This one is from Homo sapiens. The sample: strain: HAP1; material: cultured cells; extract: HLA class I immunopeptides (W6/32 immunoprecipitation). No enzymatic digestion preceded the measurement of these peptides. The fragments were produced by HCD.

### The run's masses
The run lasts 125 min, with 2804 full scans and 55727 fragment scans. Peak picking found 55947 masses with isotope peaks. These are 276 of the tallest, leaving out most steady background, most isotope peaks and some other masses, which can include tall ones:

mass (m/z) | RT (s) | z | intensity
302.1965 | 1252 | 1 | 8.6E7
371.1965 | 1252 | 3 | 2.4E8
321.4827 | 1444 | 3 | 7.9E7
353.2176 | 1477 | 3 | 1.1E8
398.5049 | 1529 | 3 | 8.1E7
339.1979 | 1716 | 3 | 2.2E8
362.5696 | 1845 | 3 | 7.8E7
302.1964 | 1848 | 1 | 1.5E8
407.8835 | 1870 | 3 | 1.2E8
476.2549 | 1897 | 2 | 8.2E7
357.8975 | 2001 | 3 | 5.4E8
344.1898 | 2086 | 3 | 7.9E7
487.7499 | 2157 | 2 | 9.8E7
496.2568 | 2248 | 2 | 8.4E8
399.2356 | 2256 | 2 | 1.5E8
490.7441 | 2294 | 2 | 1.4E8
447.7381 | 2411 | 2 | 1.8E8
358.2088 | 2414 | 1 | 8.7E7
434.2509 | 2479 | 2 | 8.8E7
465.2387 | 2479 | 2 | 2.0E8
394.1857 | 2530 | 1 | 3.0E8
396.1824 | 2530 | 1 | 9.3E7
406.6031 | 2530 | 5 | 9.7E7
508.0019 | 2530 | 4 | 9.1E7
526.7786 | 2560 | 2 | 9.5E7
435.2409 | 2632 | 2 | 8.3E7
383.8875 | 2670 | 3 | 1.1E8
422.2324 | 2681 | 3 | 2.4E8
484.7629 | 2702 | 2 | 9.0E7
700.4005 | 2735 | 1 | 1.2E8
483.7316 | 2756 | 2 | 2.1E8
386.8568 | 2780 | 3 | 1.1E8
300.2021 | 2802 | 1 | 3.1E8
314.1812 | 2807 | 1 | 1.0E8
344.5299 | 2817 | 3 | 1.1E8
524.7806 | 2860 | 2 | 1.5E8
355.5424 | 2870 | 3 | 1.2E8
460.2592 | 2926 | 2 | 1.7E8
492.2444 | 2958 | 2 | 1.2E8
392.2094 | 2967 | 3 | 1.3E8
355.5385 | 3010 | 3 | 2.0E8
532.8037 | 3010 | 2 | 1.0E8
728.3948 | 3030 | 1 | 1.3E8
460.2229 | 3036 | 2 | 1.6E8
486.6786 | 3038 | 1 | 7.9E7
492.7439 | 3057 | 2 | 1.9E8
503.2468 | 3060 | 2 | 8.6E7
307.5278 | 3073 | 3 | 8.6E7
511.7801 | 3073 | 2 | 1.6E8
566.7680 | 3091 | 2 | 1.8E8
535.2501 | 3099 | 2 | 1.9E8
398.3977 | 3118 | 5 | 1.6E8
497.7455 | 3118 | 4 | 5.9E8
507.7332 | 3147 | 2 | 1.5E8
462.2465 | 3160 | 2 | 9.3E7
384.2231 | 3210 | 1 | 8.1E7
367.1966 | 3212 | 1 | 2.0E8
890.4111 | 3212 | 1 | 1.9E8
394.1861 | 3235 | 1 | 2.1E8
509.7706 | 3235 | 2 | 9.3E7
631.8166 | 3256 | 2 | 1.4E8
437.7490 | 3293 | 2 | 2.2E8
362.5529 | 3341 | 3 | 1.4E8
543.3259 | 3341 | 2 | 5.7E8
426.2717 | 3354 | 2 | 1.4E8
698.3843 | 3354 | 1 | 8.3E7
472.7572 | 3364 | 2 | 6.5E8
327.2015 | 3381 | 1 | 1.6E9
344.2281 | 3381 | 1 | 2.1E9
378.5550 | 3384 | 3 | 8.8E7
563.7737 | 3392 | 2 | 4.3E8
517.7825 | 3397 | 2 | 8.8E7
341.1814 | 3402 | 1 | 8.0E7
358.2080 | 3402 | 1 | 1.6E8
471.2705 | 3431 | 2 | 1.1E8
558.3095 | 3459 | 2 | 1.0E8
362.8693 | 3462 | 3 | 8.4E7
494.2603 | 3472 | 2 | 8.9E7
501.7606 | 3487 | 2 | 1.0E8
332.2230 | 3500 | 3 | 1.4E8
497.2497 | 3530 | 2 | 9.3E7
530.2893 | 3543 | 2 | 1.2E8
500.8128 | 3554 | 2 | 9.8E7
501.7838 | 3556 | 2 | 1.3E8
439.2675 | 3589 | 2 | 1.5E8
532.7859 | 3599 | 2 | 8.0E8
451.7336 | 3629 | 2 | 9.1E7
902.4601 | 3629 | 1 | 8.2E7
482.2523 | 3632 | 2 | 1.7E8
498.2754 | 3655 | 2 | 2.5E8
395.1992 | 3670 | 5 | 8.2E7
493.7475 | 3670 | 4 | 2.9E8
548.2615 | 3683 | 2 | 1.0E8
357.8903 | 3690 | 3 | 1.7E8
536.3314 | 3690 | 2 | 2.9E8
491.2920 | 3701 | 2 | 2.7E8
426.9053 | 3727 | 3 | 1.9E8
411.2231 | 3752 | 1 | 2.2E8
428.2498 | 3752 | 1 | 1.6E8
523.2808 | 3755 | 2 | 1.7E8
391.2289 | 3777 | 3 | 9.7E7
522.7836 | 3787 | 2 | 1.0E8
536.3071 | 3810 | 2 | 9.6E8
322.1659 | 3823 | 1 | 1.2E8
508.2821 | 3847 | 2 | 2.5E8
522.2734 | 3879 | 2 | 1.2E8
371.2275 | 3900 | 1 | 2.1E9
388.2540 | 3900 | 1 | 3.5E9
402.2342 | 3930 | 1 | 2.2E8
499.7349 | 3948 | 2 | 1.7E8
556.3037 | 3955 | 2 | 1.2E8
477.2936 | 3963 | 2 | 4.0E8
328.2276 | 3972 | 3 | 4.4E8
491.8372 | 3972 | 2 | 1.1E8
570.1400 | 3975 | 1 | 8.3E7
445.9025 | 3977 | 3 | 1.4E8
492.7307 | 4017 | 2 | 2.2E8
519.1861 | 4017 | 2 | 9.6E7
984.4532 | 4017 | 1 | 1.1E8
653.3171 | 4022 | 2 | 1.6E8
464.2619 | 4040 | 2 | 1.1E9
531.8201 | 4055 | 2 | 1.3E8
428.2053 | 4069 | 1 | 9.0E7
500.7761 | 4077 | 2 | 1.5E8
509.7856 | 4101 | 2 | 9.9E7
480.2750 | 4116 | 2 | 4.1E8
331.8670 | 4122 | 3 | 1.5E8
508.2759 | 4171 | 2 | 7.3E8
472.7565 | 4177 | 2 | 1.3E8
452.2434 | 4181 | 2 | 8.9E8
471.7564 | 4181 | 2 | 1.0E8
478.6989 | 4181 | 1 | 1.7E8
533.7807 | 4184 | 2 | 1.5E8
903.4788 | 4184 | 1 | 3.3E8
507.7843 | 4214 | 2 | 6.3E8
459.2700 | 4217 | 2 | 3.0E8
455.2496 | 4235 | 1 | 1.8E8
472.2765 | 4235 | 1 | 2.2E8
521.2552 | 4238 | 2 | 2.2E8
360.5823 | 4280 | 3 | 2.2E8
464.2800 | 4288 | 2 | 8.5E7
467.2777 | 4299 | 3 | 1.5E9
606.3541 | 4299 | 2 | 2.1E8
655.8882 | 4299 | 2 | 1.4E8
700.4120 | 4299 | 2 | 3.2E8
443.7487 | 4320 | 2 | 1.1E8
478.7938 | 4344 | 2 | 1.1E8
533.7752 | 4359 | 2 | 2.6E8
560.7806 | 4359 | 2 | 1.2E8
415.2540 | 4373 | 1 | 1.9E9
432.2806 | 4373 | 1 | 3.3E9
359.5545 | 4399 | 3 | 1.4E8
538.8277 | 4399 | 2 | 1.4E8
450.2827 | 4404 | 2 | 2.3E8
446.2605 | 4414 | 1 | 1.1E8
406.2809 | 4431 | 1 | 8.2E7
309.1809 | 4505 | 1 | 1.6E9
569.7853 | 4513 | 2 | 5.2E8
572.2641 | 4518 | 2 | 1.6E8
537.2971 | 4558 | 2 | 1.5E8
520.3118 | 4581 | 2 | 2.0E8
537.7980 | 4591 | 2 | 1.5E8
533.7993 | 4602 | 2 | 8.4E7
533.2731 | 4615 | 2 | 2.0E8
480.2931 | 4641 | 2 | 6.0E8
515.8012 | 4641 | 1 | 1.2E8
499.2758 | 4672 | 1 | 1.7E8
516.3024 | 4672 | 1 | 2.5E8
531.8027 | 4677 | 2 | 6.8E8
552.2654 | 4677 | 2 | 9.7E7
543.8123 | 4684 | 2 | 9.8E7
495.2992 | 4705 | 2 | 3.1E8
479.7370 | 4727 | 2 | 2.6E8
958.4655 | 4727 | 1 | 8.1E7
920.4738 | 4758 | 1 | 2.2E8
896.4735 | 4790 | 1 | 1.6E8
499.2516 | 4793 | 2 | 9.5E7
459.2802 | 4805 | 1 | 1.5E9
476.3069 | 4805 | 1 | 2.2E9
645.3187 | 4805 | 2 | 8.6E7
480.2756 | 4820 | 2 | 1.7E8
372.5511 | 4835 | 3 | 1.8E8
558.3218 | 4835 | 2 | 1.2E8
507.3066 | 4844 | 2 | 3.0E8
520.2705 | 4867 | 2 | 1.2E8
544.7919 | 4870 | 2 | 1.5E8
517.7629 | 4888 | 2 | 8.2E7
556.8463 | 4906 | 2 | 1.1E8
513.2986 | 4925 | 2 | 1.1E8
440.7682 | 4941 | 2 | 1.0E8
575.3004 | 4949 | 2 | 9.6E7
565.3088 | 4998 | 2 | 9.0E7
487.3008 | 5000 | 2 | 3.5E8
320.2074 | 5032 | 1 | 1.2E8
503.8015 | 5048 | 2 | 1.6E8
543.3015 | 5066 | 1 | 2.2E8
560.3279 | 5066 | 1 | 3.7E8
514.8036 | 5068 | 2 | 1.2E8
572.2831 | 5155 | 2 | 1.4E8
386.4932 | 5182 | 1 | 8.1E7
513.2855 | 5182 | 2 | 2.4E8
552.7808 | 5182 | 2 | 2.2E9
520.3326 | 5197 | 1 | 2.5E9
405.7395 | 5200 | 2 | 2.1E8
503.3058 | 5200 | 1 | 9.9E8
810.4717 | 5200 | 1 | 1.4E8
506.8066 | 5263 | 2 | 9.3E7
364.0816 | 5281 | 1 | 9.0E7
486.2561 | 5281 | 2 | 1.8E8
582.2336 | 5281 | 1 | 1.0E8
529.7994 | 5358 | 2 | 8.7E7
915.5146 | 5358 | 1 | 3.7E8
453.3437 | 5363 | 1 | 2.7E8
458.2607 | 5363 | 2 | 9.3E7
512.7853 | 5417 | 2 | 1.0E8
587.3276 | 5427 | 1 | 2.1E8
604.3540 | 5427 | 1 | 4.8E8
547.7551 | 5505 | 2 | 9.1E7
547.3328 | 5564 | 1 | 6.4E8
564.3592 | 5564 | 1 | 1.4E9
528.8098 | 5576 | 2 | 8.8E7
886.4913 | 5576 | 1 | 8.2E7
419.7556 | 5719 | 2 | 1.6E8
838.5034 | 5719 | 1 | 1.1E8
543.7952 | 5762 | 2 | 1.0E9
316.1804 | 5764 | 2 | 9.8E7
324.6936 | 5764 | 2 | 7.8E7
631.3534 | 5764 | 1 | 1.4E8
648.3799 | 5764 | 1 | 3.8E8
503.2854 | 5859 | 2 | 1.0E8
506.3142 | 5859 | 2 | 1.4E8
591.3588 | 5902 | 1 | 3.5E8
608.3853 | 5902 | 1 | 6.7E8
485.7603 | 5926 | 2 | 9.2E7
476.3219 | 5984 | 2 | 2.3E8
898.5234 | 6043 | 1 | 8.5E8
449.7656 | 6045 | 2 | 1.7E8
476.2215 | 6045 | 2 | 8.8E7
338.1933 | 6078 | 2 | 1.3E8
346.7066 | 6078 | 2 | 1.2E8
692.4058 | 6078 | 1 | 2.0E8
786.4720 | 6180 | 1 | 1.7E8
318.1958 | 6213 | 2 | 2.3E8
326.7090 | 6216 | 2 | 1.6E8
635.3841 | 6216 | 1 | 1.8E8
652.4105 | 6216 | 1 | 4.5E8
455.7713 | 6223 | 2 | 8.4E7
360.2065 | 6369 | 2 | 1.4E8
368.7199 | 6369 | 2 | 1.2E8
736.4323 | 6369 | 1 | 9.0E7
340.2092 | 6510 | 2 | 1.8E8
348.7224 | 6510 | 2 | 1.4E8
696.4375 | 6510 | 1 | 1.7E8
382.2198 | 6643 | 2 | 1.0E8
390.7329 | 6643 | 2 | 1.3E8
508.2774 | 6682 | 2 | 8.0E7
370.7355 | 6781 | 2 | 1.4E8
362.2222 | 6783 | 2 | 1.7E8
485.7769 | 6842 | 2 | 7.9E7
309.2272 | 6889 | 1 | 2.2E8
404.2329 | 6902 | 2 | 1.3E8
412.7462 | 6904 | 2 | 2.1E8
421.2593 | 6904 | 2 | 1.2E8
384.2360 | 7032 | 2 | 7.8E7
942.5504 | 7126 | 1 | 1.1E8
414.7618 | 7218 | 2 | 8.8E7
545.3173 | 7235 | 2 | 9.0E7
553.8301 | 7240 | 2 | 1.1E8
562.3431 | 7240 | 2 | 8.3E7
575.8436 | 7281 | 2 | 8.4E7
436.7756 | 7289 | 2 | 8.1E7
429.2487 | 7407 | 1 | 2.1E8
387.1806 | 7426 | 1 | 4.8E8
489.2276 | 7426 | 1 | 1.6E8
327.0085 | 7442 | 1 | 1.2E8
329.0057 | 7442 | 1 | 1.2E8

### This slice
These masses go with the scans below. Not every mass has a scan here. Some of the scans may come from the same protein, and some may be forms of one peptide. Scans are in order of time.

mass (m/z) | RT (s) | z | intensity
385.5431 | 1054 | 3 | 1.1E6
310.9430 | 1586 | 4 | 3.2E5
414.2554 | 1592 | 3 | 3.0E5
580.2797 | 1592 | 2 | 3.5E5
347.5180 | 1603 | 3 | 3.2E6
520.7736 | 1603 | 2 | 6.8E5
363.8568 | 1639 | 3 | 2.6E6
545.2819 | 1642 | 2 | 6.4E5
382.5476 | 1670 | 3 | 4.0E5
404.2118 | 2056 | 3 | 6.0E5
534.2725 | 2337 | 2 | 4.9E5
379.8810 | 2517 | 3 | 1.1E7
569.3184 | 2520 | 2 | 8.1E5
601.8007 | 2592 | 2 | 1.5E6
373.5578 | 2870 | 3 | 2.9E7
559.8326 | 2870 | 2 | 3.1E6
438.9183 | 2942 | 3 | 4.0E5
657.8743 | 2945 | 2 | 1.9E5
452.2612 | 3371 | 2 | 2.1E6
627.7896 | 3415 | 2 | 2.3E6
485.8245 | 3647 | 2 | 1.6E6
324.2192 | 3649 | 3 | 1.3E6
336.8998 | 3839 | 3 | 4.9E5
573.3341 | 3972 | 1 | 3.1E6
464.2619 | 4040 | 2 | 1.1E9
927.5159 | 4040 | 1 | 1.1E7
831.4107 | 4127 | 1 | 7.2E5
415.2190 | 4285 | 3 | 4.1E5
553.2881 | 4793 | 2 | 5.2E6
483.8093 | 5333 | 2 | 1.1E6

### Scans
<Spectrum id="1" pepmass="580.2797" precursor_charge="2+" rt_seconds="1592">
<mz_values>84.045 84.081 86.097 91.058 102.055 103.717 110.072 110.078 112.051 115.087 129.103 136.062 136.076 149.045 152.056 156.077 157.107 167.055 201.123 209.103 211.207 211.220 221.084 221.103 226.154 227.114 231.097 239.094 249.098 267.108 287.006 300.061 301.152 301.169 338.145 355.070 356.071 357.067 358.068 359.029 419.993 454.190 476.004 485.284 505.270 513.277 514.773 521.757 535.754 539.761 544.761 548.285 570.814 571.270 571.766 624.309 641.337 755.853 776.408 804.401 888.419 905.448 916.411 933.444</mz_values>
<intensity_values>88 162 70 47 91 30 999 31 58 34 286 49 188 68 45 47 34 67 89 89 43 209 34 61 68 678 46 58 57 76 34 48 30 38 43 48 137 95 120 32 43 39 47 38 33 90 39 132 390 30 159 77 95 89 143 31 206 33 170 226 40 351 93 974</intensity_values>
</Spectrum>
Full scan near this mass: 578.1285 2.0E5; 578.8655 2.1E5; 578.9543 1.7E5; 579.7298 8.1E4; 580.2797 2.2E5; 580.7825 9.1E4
Best candidate: RLNEQYEHA
How sure: 0.98
Protein: Caprin-1 (CAPRIN1, Q14444)
Marked peaks:
227.11 → y2
513.28 → b4
641.34 → b5
804.40 → b6
933.44 → b7
535.75 → b8^2
209.10 → y2-H2O
338.15 → y3-H2O
624.31 → b5-NH3
916.41 → b7-NH3
485.28 → a4
776.41 → a6
905.45 → a7
571.27 → precursor-H2O^2
571.77 → precursor-NH3^2
249.10 → int(EH-H2O)
267.11 → int(EH)
84.05 → Imm-E-H2O
86.10 → Imm-L/I
102.06 → Imm-E
110.07 → Imm-H
136.08 → Imm-Y

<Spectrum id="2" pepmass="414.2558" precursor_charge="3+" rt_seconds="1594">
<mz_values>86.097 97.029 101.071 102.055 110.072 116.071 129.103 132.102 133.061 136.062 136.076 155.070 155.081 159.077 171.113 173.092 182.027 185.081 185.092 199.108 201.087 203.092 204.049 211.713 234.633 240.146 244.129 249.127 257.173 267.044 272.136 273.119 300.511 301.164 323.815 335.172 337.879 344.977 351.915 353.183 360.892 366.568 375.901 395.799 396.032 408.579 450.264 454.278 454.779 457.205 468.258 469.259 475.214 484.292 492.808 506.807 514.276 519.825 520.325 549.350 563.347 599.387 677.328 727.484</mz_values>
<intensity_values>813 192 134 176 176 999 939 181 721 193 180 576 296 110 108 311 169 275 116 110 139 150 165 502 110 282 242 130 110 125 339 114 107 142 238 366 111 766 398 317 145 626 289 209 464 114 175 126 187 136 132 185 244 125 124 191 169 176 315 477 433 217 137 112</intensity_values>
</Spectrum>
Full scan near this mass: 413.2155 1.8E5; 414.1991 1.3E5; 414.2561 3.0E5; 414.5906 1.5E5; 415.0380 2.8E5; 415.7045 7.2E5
Best candidate: RDNKKTRIIP
How sure: 0.95
Protein: Histone H2A type 1-C (H2AC6, Q93077) (or a close relative)
Marked peaks:
116.07 → y1
599.39 → y5
727.48 → y6
272.14 → b2
514.28 → b4
450.26 → b7^2
506.81 → b8^2
563.35 → b9^2
185.08 → b3-NH3^2
249.13 → b4-NH3^2
408.58 → precursor-NH3^3
86.10 → Imm-L/I

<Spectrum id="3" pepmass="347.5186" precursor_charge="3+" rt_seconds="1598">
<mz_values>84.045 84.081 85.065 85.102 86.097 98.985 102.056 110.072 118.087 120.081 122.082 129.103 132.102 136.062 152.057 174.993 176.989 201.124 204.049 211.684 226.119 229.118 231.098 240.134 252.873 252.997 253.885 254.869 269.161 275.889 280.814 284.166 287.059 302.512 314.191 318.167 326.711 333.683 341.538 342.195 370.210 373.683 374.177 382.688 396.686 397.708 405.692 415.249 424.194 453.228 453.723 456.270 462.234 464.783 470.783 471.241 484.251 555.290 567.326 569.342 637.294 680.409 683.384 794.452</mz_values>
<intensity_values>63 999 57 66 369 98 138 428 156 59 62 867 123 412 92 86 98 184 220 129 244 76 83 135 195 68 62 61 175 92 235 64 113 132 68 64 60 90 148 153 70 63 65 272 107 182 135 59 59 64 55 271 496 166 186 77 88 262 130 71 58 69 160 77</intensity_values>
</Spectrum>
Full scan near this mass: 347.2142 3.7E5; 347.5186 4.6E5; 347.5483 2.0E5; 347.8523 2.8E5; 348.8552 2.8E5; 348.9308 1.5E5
Best candidate: VEEKANTHL
How sure: 0.99
Protein: Tetratricopeptide repeat protein 19, mitochondrial (TTC19, Q6DKK2)
Marked peaks:
132.10 → y1
269.16 → y2
370.21 → y3
484.25 → y4
555.29 → y5
683.38 → y6
342.20 → y6^2
471.24 → y8^2
229.12 → b2
333.68 → y6-NH3^2
397.71 → y7-H2O^2
462.23 → y8-H2O^2
201.12 → a2
424.19 → int(ANTH)
84.05 → Imm-E-H2O
84.08 → Imm-K-NH3
86.10 → Imm-L/I
102.06 → Imm-E
110.07 → Imm-H

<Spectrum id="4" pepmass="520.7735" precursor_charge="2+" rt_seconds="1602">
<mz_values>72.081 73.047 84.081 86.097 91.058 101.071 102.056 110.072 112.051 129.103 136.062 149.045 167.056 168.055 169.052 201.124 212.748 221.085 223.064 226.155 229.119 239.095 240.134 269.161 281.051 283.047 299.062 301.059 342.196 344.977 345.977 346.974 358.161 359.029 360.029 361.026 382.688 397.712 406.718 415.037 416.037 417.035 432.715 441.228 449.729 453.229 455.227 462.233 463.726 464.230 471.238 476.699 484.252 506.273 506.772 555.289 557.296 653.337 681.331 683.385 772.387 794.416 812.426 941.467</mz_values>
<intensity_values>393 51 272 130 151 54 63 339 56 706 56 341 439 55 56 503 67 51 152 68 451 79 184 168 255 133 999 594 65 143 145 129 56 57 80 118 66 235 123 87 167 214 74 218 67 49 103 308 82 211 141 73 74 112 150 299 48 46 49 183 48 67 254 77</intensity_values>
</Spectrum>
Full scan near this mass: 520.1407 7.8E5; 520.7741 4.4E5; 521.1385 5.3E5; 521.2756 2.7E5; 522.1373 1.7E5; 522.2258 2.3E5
Same neutral mass as scan 3, in a different charge state and at about the same time. Shared peaks include scan 3's b2, y2, y4, y5, y6, y6^2 and y8^2.
Best candidate: VEEKANTHL
How sure: 0.99
Protein: Tetratricopeptide repeat protein 19, mitochondrial (TTC19, Q6DKK2)
Marked peaks:
269.16 → y2
484.25 → y4
555.29 → y5
683.39 → y6
342.20 → y6^2
812.43 → y7
406.72 → y7^2
941.47 → y8
471.24 → y8^2
229.12 → b2
358.16 → b3
557.30 → b5
772.39 → b7
455.23 → b8^2
794.42 → y7-H2O
397.71 → y7-H2O^2
462.23 → y8-H2O^2
201.12 → a2
72.08 → Imm-V
84.08 → Imm-K-NH3
86.10 → Imm-L/I
102.06 → Imm-E
110.07 → Imm-H

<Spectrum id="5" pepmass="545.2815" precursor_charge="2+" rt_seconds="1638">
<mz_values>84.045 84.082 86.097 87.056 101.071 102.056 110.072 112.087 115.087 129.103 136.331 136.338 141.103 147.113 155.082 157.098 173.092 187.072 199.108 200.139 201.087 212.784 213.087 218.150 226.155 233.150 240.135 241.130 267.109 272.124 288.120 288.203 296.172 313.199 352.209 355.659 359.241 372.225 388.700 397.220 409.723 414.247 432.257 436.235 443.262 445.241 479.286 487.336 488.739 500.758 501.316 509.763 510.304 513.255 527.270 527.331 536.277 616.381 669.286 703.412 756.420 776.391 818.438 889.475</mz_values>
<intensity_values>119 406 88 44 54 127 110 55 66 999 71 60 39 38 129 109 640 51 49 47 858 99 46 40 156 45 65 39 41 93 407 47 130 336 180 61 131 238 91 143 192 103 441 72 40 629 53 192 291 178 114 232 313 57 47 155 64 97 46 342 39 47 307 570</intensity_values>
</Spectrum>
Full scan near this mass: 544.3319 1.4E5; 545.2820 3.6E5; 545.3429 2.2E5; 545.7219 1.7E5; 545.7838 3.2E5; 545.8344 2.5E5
Best candidate: AEADSEKARL
How sure: 0.99
Protein: Outer dense fiber protein 2 (ODF2, Q5BJF6)
Marked peaks:
288.20 → y2
359.24 → y3
487.34 → y4
616.38 → y5
703.41 → y6
352.21 → y6^2
818.44 → y7
409.72 → y7^2
889.48 → y8
445.24 → y8^2
509.76 → y9^2
201.09 → b2
272.12 → b3
436.24 → y8-H2O^2
500.76 → y9-H2O^2
173.09 → a2
536.28 → precursor-H2O^2
187.07 → int(AD)
200.14 → int(KA)
84.05 → Imm-E-H2O
84.08 → Imm-K-NH3
86.10 → Imm-L/I
102.06 → Imm-E
112.09 → Imm-R-NH3

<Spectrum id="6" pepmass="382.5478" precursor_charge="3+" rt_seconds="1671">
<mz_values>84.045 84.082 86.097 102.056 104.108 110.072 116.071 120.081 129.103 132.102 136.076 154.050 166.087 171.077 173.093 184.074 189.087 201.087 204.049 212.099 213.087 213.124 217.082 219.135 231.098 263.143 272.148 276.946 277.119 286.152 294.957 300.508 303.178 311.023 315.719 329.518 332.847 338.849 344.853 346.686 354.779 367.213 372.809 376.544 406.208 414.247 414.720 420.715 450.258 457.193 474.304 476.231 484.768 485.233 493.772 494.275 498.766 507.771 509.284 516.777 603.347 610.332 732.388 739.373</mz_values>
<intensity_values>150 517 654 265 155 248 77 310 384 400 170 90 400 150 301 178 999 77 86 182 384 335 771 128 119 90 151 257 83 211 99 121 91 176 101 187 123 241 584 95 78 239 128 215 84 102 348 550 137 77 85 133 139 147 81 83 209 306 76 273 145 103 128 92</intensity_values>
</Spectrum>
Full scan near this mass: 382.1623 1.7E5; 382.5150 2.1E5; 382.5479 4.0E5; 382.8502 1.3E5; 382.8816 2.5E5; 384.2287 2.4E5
Best candidate: REKEERVSL
How sure: 0.99
Protein: Protocadherin Fat 4 (FAT4, Q6V0I7)
Marked peaks:
132.10 → y1
219.14 → y2
474.30 → y4
603.35 → y5
732.39 → y6
286.15 → b2
414.25 → b3
272.15 → b4^2
414.72 → b6^2
507.77 → b8^2
263.14 → b4-H2O^2
406.21 → b6-NH3^2
498.77 → b8-H2O^2
376.54 → precursor-H2O^3
84.05 → Imm-E-H2O
84.08 → Imm-K-NH3
86.10 → Imm-L/I
102.06 → Imm-E

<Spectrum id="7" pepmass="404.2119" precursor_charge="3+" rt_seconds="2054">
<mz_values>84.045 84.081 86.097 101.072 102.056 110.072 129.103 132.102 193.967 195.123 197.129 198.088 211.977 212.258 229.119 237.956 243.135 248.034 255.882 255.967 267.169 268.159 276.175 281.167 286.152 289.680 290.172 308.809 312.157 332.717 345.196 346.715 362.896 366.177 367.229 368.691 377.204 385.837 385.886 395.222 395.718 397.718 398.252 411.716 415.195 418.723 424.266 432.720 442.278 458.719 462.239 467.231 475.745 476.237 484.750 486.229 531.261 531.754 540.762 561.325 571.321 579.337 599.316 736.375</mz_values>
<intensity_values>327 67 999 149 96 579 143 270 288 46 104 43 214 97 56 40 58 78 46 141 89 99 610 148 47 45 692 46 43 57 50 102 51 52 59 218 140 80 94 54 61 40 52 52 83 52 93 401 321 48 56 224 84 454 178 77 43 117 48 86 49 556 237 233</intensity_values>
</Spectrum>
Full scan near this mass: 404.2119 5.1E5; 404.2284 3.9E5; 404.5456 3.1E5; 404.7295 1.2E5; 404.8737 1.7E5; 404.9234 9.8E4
Best candidate: REEAIHQSQL
How sure: 0.99
Protein: Outer dense fiber protein 2 (ODF2, Q5BJF6)
Marked peaks:
132.10 → y1
286.15 → b2
415.20 → b3
486.23 → b4
599.32 → b5
736.38 → b6
368.69 → b6^2
432.72 → b7^2
476.24 → b8^2
243.14 → y2-NH3
467.23 → b8-H2O^2
531.26 → b9-H2O^2
531.75 → b9-NH3^2
571.32 → a5
84.05 → Imm-E-H2O
86.10 → Imm-L/I
101.07 → Imm-Q
102.06 → Imm-E
110.07 → Imm-H

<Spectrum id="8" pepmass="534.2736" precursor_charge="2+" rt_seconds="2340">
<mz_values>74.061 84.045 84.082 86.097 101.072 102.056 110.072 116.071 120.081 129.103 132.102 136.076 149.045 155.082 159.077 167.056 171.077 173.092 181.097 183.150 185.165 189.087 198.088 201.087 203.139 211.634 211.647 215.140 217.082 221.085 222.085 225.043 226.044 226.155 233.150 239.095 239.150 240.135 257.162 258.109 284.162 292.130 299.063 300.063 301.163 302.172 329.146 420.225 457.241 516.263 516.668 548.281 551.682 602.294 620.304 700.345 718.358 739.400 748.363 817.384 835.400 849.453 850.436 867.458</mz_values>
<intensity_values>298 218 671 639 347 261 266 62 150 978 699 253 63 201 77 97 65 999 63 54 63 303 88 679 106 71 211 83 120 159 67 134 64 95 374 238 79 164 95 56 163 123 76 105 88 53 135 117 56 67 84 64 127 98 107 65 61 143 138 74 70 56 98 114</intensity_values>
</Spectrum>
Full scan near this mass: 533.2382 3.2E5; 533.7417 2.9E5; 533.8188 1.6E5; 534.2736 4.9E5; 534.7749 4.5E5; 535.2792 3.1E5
Best candidate: AEQKYQSTL
How sure: 0.99
Protein: tRNA-dihydrouridine(20) synthase [NAD(P)+]-like (DUS2, Q9NX74)
Marked peaks:
132.10 → y1
233.15 → y2
739.40 → y6
867.46 → y7
201.09 → b2
329.15 → b3
457.24 → b4
620.30 → b5
748.36 → b6
835.40 → b7
215.14 → y2-H2O
302.17 → y3-H2O
849.45 → y7-H2O
850.44 → y7-NH3
602.29 → b5-H2O
817.38 → b7-H2O
173.09 → a2
171.08 → int(ST-H2O)
189.09 → int(ST)
257.16 → int(QK)
258.11 → int(EQ)
292.13 → int(YQ)
420.23 → int(QKY)
548.28 → int(QKYQ)
74.06 → Imm-T
84.05 → Imm-E-H2O
84.08 → Imm-K-NH3
86.10 → Imm-L/I
101.07 → Imm-Q
102.06 → Imm-E
136.08 → Imm-Y

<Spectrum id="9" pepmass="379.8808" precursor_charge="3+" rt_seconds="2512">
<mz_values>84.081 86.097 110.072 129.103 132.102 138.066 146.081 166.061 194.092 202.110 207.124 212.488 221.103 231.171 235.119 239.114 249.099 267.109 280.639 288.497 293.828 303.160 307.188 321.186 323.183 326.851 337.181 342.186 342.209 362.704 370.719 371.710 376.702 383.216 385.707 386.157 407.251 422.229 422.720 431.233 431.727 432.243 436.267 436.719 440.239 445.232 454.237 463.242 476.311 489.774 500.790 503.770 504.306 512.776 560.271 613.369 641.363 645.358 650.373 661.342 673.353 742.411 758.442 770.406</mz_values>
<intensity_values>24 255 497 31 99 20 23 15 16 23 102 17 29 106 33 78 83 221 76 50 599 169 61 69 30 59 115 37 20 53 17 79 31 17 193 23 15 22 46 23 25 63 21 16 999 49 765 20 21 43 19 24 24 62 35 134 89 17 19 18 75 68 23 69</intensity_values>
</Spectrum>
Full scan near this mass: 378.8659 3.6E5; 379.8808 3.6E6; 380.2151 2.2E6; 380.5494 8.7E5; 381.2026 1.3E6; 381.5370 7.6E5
Best candidate: HEHRLPHVL
How sure: 0.99
Protein: Cleavage and polyadenylation specificity factor subunit 5 (NUDT21, O43809)
Marked peaks:
132.10 → y1
231.17 → y2
436.27 → y7^2
500.79 → y8^2
267.11 → b2
560.27 → b4
280.64 → b4^2
673.35 → b5
337.18 → b5^2
770.41 → b6
385.71 → b6^2
454.24 → b7^2
503.77 → b8^2
249.10 → b2-H2O
386.16 → b3-H2O
376.70 → b6-H2O^2
445.23 → b7-H2O^2
239.11 → a2
645.36 → a5
742.41 → a6
207.12 → int(PH-CO)
235.12 → int(PH)
407.25 → int(HRL)
504.31 → int(HRLP)
86.10 → Imm-L/I
110.07 → Imm-H

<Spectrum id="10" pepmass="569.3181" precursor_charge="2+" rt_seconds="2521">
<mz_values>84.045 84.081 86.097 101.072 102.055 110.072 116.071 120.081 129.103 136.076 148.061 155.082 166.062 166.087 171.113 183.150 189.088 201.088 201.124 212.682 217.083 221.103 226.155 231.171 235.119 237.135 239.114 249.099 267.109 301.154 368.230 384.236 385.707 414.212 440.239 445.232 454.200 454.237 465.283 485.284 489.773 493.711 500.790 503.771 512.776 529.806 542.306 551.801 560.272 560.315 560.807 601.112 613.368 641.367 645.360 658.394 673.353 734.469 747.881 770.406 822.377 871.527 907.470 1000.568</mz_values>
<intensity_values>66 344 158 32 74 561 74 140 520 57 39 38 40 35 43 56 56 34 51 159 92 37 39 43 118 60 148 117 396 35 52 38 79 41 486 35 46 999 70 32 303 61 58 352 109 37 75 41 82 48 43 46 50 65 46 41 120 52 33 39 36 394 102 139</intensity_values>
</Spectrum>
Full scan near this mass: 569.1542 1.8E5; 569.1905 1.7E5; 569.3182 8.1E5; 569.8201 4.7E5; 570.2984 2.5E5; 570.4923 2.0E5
The same neutral mass as scan 9, in a different charge state and at about the same time. Recurring here: scan 9's b4, b5, b6, b6^2, b7^2, b8^2, y2 and y8^2.
Best candidate: HEHRLPHVL
How sure: 0.99
Protein: Cleavage and polyadenylation specificity factor subunit 5 (NUDT21, O43809)
Marked peaks:
231.17 → y2
368.23 → y3
465.28 → y4
734.47 → y6
871.53 → y7
1000.57 → y8
500.79 → y8^2
267.11 → b2
560.27 → b4
673.35 → b5
770.41 → b6
385.71 → b6^2
907.47 → b7
454.24 → b7^2
503.77 → b8^2
249.10 → b2-H2O
445.23 → b7-H2O^2
239.11 → a2
645.36 → a5
560.32 → precursor-H2O^2
560.81 → precursor-NH3^2
235.12 → int(PH)
237.14 → int(HV)
84.05 → Imm-E-H2O
86.10 → Imm-L/I
102.06 → Imm-E
110.07 → Imm-H

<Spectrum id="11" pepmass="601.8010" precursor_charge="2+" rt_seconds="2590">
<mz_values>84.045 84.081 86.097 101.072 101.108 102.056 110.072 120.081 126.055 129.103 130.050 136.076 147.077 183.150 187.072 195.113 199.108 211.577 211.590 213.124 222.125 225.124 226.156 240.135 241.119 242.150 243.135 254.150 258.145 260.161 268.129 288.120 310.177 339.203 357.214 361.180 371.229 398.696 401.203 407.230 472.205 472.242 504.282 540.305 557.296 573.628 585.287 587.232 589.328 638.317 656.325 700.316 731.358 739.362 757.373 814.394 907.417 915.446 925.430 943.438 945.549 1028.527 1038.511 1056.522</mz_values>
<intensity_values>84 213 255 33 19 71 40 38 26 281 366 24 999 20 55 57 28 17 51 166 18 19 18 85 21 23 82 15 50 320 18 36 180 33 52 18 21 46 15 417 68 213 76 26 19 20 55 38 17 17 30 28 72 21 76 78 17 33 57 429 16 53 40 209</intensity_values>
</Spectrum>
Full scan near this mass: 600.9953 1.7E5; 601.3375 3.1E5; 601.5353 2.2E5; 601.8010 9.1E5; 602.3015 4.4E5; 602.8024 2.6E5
Best candidate: KEVDPSTGELQ
How sure: 0.99
Protein: Sequestosome-1 (SQSTM1, Q13501)
Marked peaks:
147.08 → y1
260.16 → y2
731.36 → y7
258.15 → b2
357.21 → b3
472.24 → b4
656.33 → b6
757.37 → b7
814.39 → b8
943.44 → b9
1056.52 → b10
130.05 → y1-NH3
242.15 → y2-H2O
243.14 → y2-NH3
240.14 → b2-H2O
241.12 → b2-NH3
339.20 → b3-H2O
638.32 → b6-H2O
739.36 → b7-H2O
398.70 → b8-H2O^2
925.43 → b9-H2O
1038.51 → b10-H2O
101.11 → a1
915.45 → a9
1028.53 → a10
187.07 → int(GE)
288.12 → int(TGE)
401.20 → int(TGEL)
472.21 → int(PSTGE)
585.29 → int(PSTGEL)
84.05 → Imm-E-H2O
84.08 → Imm-K-NH3
86.10 → Imm-L/I
101.07 → Imm-Q
102.06 → Imm-E

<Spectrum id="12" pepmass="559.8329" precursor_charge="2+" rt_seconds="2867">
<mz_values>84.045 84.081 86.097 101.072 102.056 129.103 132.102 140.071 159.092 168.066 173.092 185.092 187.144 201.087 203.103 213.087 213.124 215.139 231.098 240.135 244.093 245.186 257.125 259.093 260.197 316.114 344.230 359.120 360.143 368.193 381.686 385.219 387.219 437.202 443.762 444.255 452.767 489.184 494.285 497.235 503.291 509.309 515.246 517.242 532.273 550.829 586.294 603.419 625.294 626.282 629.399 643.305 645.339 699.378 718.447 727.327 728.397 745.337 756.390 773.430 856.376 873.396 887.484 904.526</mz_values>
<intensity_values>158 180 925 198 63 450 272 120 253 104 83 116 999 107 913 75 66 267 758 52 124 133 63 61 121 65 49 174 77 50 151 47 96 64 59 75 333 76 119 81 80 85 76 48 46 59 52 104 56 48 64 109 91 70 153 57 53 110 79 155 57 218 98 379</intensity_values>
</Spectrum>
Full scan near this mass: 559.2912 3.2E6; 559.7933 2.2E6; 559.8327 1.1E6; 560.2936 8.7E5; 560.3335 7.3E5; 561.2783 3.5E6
Best candidate: TLWDKSKKL
How sure: 0.99
Protein: tRNA-dihydrouridine(20) synthase [NAD(P)+]-like (DUS2, Q9NX74)
Marked peaks:
132.10 → y1
260.20 → y2
603.42 → y5
718.45 → y6
904.53 → y7
452.77 → y7^2
509.31 → y8^2
215.14 → b2
494.29 → b8^2
443.76 → y7-H2O^2
444.26 → y7-NH3^2
187.14 → a2
550.83 → precursor-H2O^2
344.23 → int(KSK)
517.24 → int(WDKS)
84.08 → Imm-K-NH3
86.10 → Imm-L/I
159.09 → Imm-W
Likely co-fragmented peptide: TEEEKQQIL [z=2] - b2 231.10, y2 245.19, b3 360.14, b4 489.18, y5 629.40, b6 745.34, b7 873.40, y7 887.48

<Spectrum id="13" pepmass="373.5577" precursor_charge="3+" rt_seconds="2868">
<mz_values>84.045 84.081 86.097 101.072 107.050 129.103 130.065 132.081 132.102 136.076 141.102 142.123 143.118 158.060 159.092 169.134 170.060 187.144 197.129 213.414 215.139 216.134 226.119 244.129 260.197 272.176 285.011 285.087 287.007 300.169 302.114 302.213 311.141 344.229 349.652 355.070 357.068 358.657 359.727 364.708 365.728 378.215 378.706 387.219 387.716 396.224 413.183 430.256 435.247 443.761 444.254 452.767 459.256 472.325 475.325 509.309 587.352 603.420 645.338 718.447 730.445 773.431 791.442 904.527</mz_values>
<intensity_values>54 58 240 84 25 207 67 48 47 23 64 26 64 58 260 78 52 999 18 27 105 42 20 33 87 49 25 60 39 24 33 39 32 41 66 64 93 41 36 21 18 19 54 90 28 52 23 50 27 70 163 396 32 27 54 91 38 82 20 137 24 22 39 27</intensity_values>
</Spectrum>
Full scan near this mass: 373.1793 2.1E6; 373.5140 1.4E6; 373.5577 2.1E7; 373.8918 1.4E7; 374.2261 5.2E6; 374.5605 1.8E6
The same neutral mass as scan 12, at another charge and at about the same time. The peaks in common include scan 12's b2, y1, y2, y5, y6, y7, y7^2 and y8^2.
Best candidate: TLWDKSKKL
How sure: 0.99
Protein: tRNA-dihydrouridine(20) synthase [NAD(P)+]-like (DUS2, Q9NX74)
Marked peaks:
132.10 → y1
260.20 → y2
475.33 → y4
603.42 → y5
302.21 → y5^2
718.45 → y6
359.73 → y6^2
904.53 → y7
452.77 → y7^2
509.31 → y8^2
215.14 → b2
443.76 → y7-H2O^2
444.25 → y7-NH3^2
197.13 → b2-H2O
187.14 → a2
216.13 → int(KS)
244.13 → int(DK)
272.18 → int(LW-CO)
300.17 → int(LW)
302.11 → int(WD)
344.23 → int(KSK)
459.26 → int(DKSK)
472.33 → int(KSKK)
84.08 → Imm-K-NH3
86.10 → Imm-L/I
159.09 → Imm-W

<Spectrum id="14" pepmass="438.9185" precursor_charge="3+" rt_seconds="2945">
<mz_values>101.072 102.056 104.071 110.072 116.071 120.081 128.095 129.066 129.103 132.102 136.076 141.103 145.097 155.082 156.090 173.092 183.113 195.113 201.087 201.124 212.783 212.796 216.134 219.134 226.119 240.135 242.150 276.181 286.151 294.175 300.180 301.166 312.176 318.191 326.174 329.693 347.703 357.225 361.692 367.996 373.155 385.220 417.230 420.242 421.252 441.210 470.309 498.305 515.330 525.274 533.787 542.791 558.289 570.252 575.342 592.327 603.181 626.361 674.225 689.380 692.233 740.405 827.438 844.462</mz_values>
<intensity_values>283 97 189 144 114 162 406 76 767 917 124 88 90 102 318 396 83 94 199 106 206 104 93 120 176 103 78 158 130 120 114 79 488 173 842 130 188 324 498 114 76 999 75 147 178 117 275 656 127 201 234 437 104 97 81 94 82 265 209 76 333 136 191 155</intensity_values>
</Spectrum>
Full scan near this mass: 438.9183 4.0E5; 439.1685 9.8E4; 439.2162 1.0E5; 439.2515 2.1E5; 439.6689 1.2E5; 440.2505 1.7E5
Best candidate: REVIQNSKEVL
How sure: 0.99
Protein: Monofunctional C1-tetrahydrofolate synthase, mitochondrial (MTHFD1L, Q6UB35)
Marked peaks:
132.10 → y1
575.34 → y5
689.38 → y6
286.15 → b2
385.22 → b3
498.31 → b4
626.36 → b5
740.41 → b6
827.44 → b7
542.79 → b9^2
592.33 → b10^2
533.79 → b9-H2O^2
357.23 → a3
470.31 → a4
101.07 → Imm-Q
102.06 → Imm-E

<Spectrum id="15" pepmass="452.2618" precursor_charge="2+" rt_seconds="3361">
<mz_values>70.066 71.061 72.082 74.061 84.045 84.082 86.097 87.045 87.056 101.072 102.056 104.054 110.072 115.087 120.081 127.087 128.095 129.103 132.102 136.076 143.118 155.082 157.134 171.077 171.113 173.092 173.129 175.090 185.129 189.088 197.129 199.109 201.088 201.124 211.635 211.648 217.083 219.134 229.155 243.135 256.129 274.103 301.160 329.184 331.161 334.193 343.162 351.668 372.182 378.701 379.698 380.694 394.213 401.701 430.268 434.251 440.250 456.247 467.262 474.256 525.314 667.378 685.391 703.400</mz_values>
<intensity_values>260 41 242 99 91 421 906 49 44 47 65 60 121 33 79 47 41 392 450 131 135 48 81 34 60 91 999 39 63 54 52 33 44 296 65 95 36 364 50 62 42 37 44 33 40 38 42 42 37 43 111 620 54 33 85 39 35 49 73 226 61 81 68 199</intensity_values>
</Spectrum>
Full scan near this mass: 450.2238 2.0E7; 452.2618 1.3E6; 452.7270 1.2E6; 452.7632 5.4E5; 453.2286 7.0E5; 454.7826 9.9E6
Best candidate: SLKTPGTSL
How sure: 0.95
Protein: Putative Polycomb group protein ASXL2 (ASXL2, Q76L83)
Marked peaks:
132.10 → y1
219.13 → y2
474.26 → y5
703.40 → y7
201.12 → b2
430.27 → b4
685.39 → b7
456.25 → y5-H2O
667.38 → b7-H2O
334.19 → b7-H2O^2
173.13 → a2
127.09 → int(PG-CO)
155.08 → int(PG)
171.08 → int(TS-H2O)
171.11 → int(TP-CO)
189.09 → int(TS)
199.11 → int(TP)
256.13 → int(TPG)
343.16 → int(PGTS)
70.07 → Imm-P
74.06 → Imm-T
84.08 → Imm-K-NH3
86.10 → Imm-L/I

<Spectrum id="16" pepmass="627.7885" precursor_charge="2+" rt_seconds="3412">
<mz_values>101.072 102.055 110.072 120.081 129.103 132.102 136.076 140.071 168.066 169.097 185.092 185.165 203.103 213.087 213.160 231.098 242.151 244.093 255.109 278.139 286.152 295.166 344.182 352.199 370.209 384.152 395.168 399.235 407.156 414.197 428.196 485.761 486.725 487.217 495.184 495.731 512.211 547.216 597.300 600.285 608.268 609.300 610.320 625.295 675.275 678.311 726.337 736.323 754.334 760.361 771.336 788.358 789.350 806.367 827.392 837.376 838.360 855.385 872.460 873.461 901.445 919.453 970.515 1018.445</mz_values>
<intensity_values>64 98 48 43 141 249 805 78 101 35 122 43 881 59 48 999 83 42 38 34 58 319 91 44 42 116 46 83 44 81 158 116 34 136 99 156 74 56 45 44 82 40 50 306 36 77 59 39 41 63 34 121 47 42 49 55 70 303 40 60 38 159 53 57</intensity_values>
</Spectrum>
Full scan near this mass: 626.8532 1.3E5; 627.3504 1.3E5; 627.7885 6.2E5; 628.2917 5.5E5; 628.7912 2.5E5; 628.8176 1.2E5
Best candidate: TELQNMNEYL
How sure: 0.50
Protein: Chromodomain-helicase-DNA-binding protein 5 (CHD5, Q8TDI0), if the peptide is right
Marked peaks:
132.10 → y1
295.17 → y2
231.10 → b2
344.18 → b3
213.09 → b2-H2O
203.10 → a2
242.15 → int(LQ)
244.09 → int(NE)
407.16 → int(NEY)
101.07 → Imm-Q
102.06 → Imm-E
136.08 → Imm-Y

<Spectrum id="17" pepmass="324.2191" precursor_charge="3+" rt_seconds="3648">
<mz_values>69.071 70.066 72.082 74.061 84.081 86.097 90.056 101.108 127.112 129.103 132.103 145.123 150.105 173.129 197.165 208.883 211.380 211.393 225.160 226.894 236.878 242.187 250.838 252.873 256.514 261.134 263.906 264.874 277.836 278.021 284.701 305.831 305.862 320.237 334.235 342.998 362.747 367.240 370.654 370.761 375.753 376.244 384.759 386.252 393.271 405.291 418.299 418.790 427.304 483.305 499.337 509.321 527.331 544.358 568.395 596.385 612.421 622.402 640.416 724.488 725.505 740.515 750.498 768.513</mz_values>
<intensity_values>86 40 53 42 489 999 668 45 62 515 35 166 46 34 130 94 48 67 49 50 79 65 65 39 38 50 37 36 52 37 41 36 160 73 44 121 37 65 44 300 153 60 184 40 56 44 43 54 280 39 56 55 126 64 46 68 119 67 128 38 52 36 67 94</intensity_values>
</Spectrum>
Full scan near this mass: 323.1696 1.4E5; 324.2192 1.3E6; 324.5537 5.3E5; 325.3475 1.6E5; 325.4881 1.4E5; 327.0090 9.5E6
Best candidate: KLLGRVTIA
How sure: 0.99
Protein: Histone H2A type 1-C (H2AC6, Q93077) (or a close relative)
Marked peaks:
90.06 → y1
242.19 → b2
568.40 → b5
284.70 → b5^2
334.24 → b6^2
768.51 → b7
384.76 → b7^2
225.16 → b2-NH3
750.50 → b7-H2O
375.75 → b7-H2O^2
376.24 → b7-NH3^2
101.11 → a1
740.52 → a7
72.08 → Imm-V
74.06 → Imm-T
84.08 → Imm-K-NH3
86.10 → Imm-L/I

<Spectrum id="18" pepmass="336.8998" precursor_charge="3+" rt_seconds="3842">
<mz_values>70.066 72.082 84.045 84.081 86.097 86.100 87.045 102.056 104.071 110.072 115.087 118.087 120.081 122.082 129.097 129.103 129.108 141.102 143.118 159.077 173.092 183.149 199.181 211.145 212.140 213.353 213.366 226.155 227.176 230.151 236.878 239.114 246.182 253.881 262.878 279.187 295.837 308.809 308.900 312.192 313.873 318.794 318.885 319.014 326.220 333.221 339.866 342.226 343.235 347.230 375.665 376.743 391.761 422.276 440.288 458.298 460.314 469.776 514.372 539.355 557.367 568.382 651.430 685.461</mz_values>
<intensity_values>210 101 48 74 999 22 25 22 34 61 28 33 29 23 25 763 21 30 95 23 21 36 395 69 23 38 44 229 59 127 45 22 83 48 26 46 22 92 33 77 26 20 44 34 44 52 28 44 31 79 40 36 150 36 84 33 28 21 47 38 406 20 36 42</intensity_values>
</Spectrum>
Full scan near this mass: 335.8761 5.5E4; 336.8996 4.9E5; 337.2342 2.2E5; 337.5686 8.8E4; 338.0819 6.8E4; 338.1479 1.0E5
Best candidate: ILPKPLTKV
How sure: 0.99
Protein: Putative Polycomb group protein ASXL2 (ASXL2, Q76L83)
Marked peaks:
118.09 → y1
246.18 → y2
347.23 → y3
460.31 → y4
557.37 → y5
279.19 → y5^2
685.46 → y6
343.24 → y6^2
391.76 → y7^2
227.18 → b2
539.36 → y5-H2O
199.18 → a2
183.15 → int(LP-CO)
211.15 → int(LP)
212.14 → int(TK-H2O)
226.16 → int(PK)
230.15 → int(TK)
312.19 → int(PLT)
440.29 → int(KPLT)
70.07 → Imm-P
72.08 → Imm-V
84.08 → Imm-K-NH3
86.10 → Imm-L/I

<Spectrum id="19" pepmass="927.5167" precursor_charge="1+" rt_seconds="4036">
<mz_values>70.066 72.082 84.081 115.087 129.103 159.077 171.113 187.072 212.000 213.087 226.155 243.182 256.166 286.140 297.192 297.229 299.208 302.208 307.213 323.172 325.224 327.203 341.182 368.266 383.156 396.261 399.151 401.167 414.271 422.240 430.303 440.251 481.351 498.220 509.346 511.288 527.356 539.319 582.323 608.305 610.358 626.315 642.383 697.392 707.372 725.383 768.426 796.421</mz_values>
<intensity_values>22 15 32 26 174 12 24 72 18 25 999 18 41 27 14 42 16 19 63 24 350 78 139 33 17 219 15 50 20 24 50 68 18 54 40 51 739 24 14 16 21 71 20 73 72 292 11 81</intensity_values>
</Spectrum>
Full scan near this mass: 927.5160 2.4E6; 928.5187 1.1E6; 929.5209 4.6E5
Best candidate: GEVDPKVAL
How sure: 0.99
Protein: NADH dehydrogenase [ubiquinone] 1 beta subcomplex subunit 7 (NDUFB7, P17568)
Marked peaks:
302.21 → y3
430.30 → y4
527.36 → y5
642.38 → y6
187.07 → b2
286.14 → b3
401.17 → b4
498.22 → b5
626.32 → b6
725.38 → b7
796.42 → b8
383.16 → b4-H2O
608.31 → b6-H2O
707.37 → b7-H2O
159.08 → a2
697.39 → a7
768.43 → a8
299.21 → int(KVA)
325.22 → int(PKV)
341.18 → int(DPK)
396.26 → int(PKVA)
440.25 → int(VDPK)
70.07 → Imm-P
72.08 → Imm-V
84.08 → Imm-K-NH3

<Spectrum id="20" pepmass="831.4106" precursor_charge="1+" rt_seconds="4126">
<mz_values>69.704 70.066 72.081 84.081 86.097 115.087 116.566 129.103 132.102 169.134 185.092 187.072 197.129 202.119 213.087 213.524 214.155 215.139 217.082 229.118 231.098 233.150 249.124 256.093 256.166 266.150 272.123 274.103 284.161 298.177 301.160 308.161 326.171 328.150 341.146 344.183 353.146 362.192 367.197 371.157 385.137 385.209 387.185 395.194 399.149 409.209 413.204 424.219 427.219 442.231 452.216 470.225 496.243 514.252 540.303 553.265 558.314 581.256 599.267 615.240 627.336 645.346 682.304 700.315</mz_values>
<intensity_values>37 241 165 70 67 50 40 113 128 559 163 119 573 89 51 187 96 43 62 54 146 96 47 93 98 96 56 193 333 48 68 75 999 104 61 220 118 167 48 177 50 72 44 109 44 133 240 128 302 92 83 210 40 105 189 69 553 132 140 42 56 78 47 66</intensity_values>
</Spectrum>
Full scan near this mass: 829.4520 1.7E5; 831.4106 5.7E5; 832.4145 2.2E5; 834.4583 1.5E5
Best candidate: GESPVETL
How sure: 0.99
Protein: SANT and BTB domain regulator of class switch recombination (SANBR, Q6NSI8)
Marked peaks:
132.10 → y1
233.15 → y2
362.19 → y3
558.31 → y5
645.35 → y6
187.07 → b2
274.10 → b3
371.16 → b4
470.23 → b5
599.27 → b6
700.32 → b7
215.14 → y2-H2O
344.18 → y3-H2O
540.30 → y5-H2O
627.34 → y6-H2O
353.15 → b4-H2O
452.22 → b5-H2O
581.26 → b6-H2O
682.30 → b7-H2O
442.23 → a5
266.15 → int(SPV-H2O)
284.16 → int(SPV)
308.16 → int(PVE-H2O)
326.17 → int(PVE)
413.20 → int(ESPV)
427.22 → int(PVET)
70.07 → Imm-P
72.08 → Imm-V
86.10 → Imm-L/I

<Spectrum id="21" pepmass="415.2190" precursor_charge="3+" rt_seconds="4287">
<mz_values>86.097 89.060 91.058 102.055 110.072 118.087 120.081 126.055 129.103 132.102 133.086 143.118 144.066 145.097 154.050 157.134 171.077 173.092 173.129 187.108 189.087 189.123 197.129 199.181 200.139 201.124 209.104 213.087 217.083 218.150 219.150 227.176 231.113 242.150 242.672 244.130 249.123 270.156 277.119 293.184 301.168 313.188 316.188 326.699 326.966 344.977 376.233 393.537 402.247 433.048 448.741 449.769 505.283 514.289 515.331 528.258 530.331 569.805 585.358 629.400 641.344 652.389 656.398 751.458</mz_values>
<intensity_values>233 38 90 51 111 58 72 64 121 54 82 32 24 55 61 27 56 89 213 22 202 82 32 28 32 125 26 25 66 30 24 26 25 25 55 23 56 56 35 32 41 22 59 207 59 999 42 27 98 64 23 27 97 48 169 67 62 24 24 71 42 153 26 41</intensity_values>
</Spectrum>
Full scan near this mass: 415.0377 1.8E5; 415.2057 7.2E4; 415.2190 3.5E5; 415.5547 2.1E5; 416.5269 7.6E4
Best candidate: SEEFVHINRL
How sure: 0.99
Protein: Lipopolysaccharide-responsive and beige-like anchor protein (LRBA, P50851)
Marked peaks:
132.10 → y1
402.25 → y3
515.33 → y4
652.39 → y5
326.70 → y5^2
751.46 → y6
376.23 → y6^2
449.77 → y7^2
514.29 → y8^2
217.08 → b2
505.28 → y8-H2O^2
569.81 → y9-H2O^2
189.09 → a2
86.10 → Imm-L/I
102.06 → Imm-E
110.07 → Imm-H
120.08 → Imm-F

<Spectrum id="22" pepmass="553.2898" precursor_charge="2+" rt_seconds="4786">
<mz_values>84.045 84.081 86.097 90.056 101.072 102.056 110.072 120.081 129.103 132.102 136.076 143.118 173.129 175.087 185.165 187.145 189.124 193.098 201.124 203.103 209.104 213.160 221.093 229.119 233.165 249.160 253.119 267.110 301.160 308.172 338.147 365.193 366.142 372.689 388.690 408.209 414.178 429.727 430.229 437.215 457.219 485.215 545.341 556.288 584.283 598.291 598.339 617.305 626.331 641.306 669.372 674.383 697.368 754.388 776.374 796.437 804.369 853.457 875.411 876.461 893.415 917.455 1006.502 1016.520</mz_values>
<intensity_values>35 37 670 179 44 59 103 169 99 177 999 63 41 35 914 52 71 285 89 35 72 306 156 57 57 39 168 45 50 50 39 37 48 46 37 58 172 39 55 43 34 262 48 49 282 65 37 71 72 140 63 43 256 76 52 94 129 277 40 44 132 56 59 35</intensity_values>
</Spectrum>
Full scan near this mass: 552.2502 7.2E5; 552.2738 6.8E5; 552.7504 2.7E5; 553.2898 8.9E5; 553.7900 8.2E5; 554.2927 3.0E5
Best candidate: VLFEHAVGYA
How sure: 0.99
Protein: Nucleolar protein 56 (NOP56, O00567)
Marked peaks:
90.06 → y1
253.12 → y2
617.31 → y6
893.42 → y8
1006.50 → y9
213.16 → b2
626.33 → b5
697.37 → b6
796.44 → b7
853.46 → b8
1016.52 → b9
875.41 → y8-H2O
185.17 → a2
598.34 → a5
669.37 → a6
193.10 → int(GY-CO)
209.10 → int(HA)
221.09 → int(GY)
267.11 → int(EH)
308.17 → int(HAV)
338.15 → int(EHA)
365.19 → int(HAVG)
414.18 → int(FEH)
437.22 → int(EHAV)
485.22 → int(FEHA)
84.05 → Imm-E-H2O
86.10 → Imm-L/I
102.06 → Imm-E
110.07 → Imm-H
120.08 → Imm-F
136.08 → Imm-Y

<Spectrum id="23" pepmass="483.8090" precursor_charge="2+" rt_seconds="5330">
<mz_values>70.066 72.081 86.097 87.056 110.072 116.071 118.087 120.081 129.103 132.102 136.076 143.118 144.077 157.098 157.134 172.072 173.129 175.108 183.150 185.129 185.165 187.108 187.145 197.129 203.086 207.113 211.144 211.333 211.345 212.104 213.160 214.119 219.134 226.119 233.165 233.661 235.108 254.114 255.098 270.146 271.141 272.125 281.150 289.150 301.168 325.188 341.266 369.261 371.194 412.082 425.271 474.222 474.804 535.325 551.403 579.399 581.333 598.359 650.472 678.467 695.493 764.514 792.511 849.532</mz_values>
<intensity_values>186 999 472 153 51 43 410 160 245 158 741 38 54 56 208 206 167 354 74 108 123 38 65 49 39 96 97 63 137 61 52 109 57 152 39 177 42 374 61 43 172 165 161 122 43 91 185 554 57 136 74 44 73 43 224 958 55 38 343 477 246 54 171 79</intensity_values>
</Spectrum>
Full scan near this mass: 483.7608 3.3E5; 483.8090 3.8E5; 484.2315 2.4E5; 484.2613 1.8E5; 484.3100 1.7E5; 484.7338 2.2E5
Best candidate: RLVPLVNGV
How sure: 0.99
Protein: Monofunctional C1-tetrahydrofolate synthase, mitochondrial (MTHFD1L, Q6UB35)
Marked peaks:
118.09 → y1
175.11 → y2
289.15 → y3
598.36 → y6
369.26 → b3
233.66 → b4^2
579.40 → b5
678.47 → b6
792.51 → b7
849.53 → b8
425.27 → b8^2
157.10 → y2-H2O
271.14 → y3-H2O
272.13 → y3-NH3
371.19 → y4-NH3
581.33 → y6-NH3
341.27 → a3
551.40 → a5
650.47 → a6
764.51 → a7
474.80 → precursor-H2O^2
144.08 → int(NG-CO)
172.07 → int(NG)
183.15 → int(PL-CO)
185.17 → int(LV-CO)
197.13 → int(VP)
211.14 → int(PL)
213.16 → int(LV)
214.12 → int(VN)
70.07 → Imm-P
72.08 → Imm-V
86.10 → Imm-L/I
87.06 → Imm-N

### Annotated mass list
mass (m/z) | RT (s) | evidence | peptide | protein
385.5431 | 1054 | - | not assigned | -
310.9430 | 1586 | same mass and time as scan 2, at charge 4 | RDNKKTRIIP | H2AC6 (or a close relative)
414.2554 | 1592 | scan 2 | RDNKKTRIIP | H2AC6 (or a close relative)
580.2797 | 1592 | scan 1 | RLNEQYEHA | CAPRIN1
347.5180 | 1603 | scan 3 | VEEKANTHL | TTC19
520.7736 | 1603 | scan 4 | VEEKANTHL | TTC19
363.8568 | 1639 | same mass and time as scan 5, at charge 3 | AEADSEKARL | ODF2
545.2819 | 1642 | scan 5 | AEADSEKARL | ODF2
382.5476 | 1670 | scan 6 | REKEERVSL | FAT4
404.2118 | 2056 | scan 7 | REEAIHQSQL | ODF2
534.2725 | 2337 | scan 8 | AEQKYQSTL | DUS2
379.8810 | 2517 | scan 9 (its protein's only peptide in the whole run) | HEHRLPHVL | NUDT21 (rests on one peptide)
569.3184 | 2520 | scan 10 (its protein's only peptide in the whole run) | HEHRLPHVL | NUDT21 (rests on one peptide)
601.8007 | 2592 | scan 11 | KEVDPSTGELQ | SQSTM1
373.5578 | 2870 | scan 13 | TLWDKSKKL | DUS2
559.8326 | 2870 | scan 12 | TLWDKSKKL | DUS2
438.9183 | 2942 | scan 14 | REVIQNSKEVL | MTHFD1L
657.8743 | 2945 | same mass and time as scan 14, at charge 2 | REVIQNSKEVL | MTHFD1L
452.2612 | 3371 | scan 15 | SLKTPGTSL | ASXL2
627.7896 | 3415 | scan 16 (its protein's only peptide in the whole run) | TELQNMNEYL (uncertain) | CHD5, if the peptide is right (rests on one peptide)
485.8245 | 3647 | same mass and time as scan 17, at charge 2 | KLLGRVTIA | H2AC6 (or a close relative)
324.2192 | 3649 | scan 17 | KLLGRVTIA | H2AC6 (or a close relative)
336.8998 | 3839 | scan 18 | ILPKPLTKV | ASXL2
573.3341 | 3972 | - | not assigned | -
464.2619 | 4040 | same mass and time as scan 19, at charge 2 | GEVDPKVAL | NDUFB7
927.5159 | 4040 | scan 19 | GEVDPKVAL | NDUFB7
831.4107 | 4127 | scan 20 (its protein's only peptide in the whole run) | GESPVETL | SANBR (rests on one peptide)
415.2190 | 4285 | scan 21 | SEEFVHINRL | LRBA
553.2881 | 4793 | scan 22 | VLFEHAVGYA | NOP56
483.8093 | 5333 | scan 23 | RLVPLVNGV | MTHFD1L

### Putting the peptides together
- Scans 2 and 17: 2 peptides of Histone H2A type 1-C (H2AC6, Q93077). These scans cover residues 72-81 and 96-104 of its 130 residues. Each could also come from a close relative.
- Scans 5 and 7: 2 peptides of Outer dense fiber protein 2 (ODF2, Q5BJF6). These scans cover residues 298-307 and 690-699 of its 829 residues.
- Scans 8, 12 and 13: 2 peptides of tRNA-dihydrouridine(20) synthase [NAD(P)+]-like (DUS2, Q9NX74). These scans cover residues 406-421 of its 493 residues.
- Scans 14 and 23: 2 peptides of Monofunctional C1-tetrahydrofolate synthase, mitochondrial (MTHFD1L, Q6UB35). These scans cover residues 76-86 and 521-529 of its 978 residues.
- Scans 15 and 18: 2 peptides of Putative Polycomb group protein ASXL2 (ASXL2, Q76L83). These scans cover residues 925-933 and 967-975 of its 1435 residues.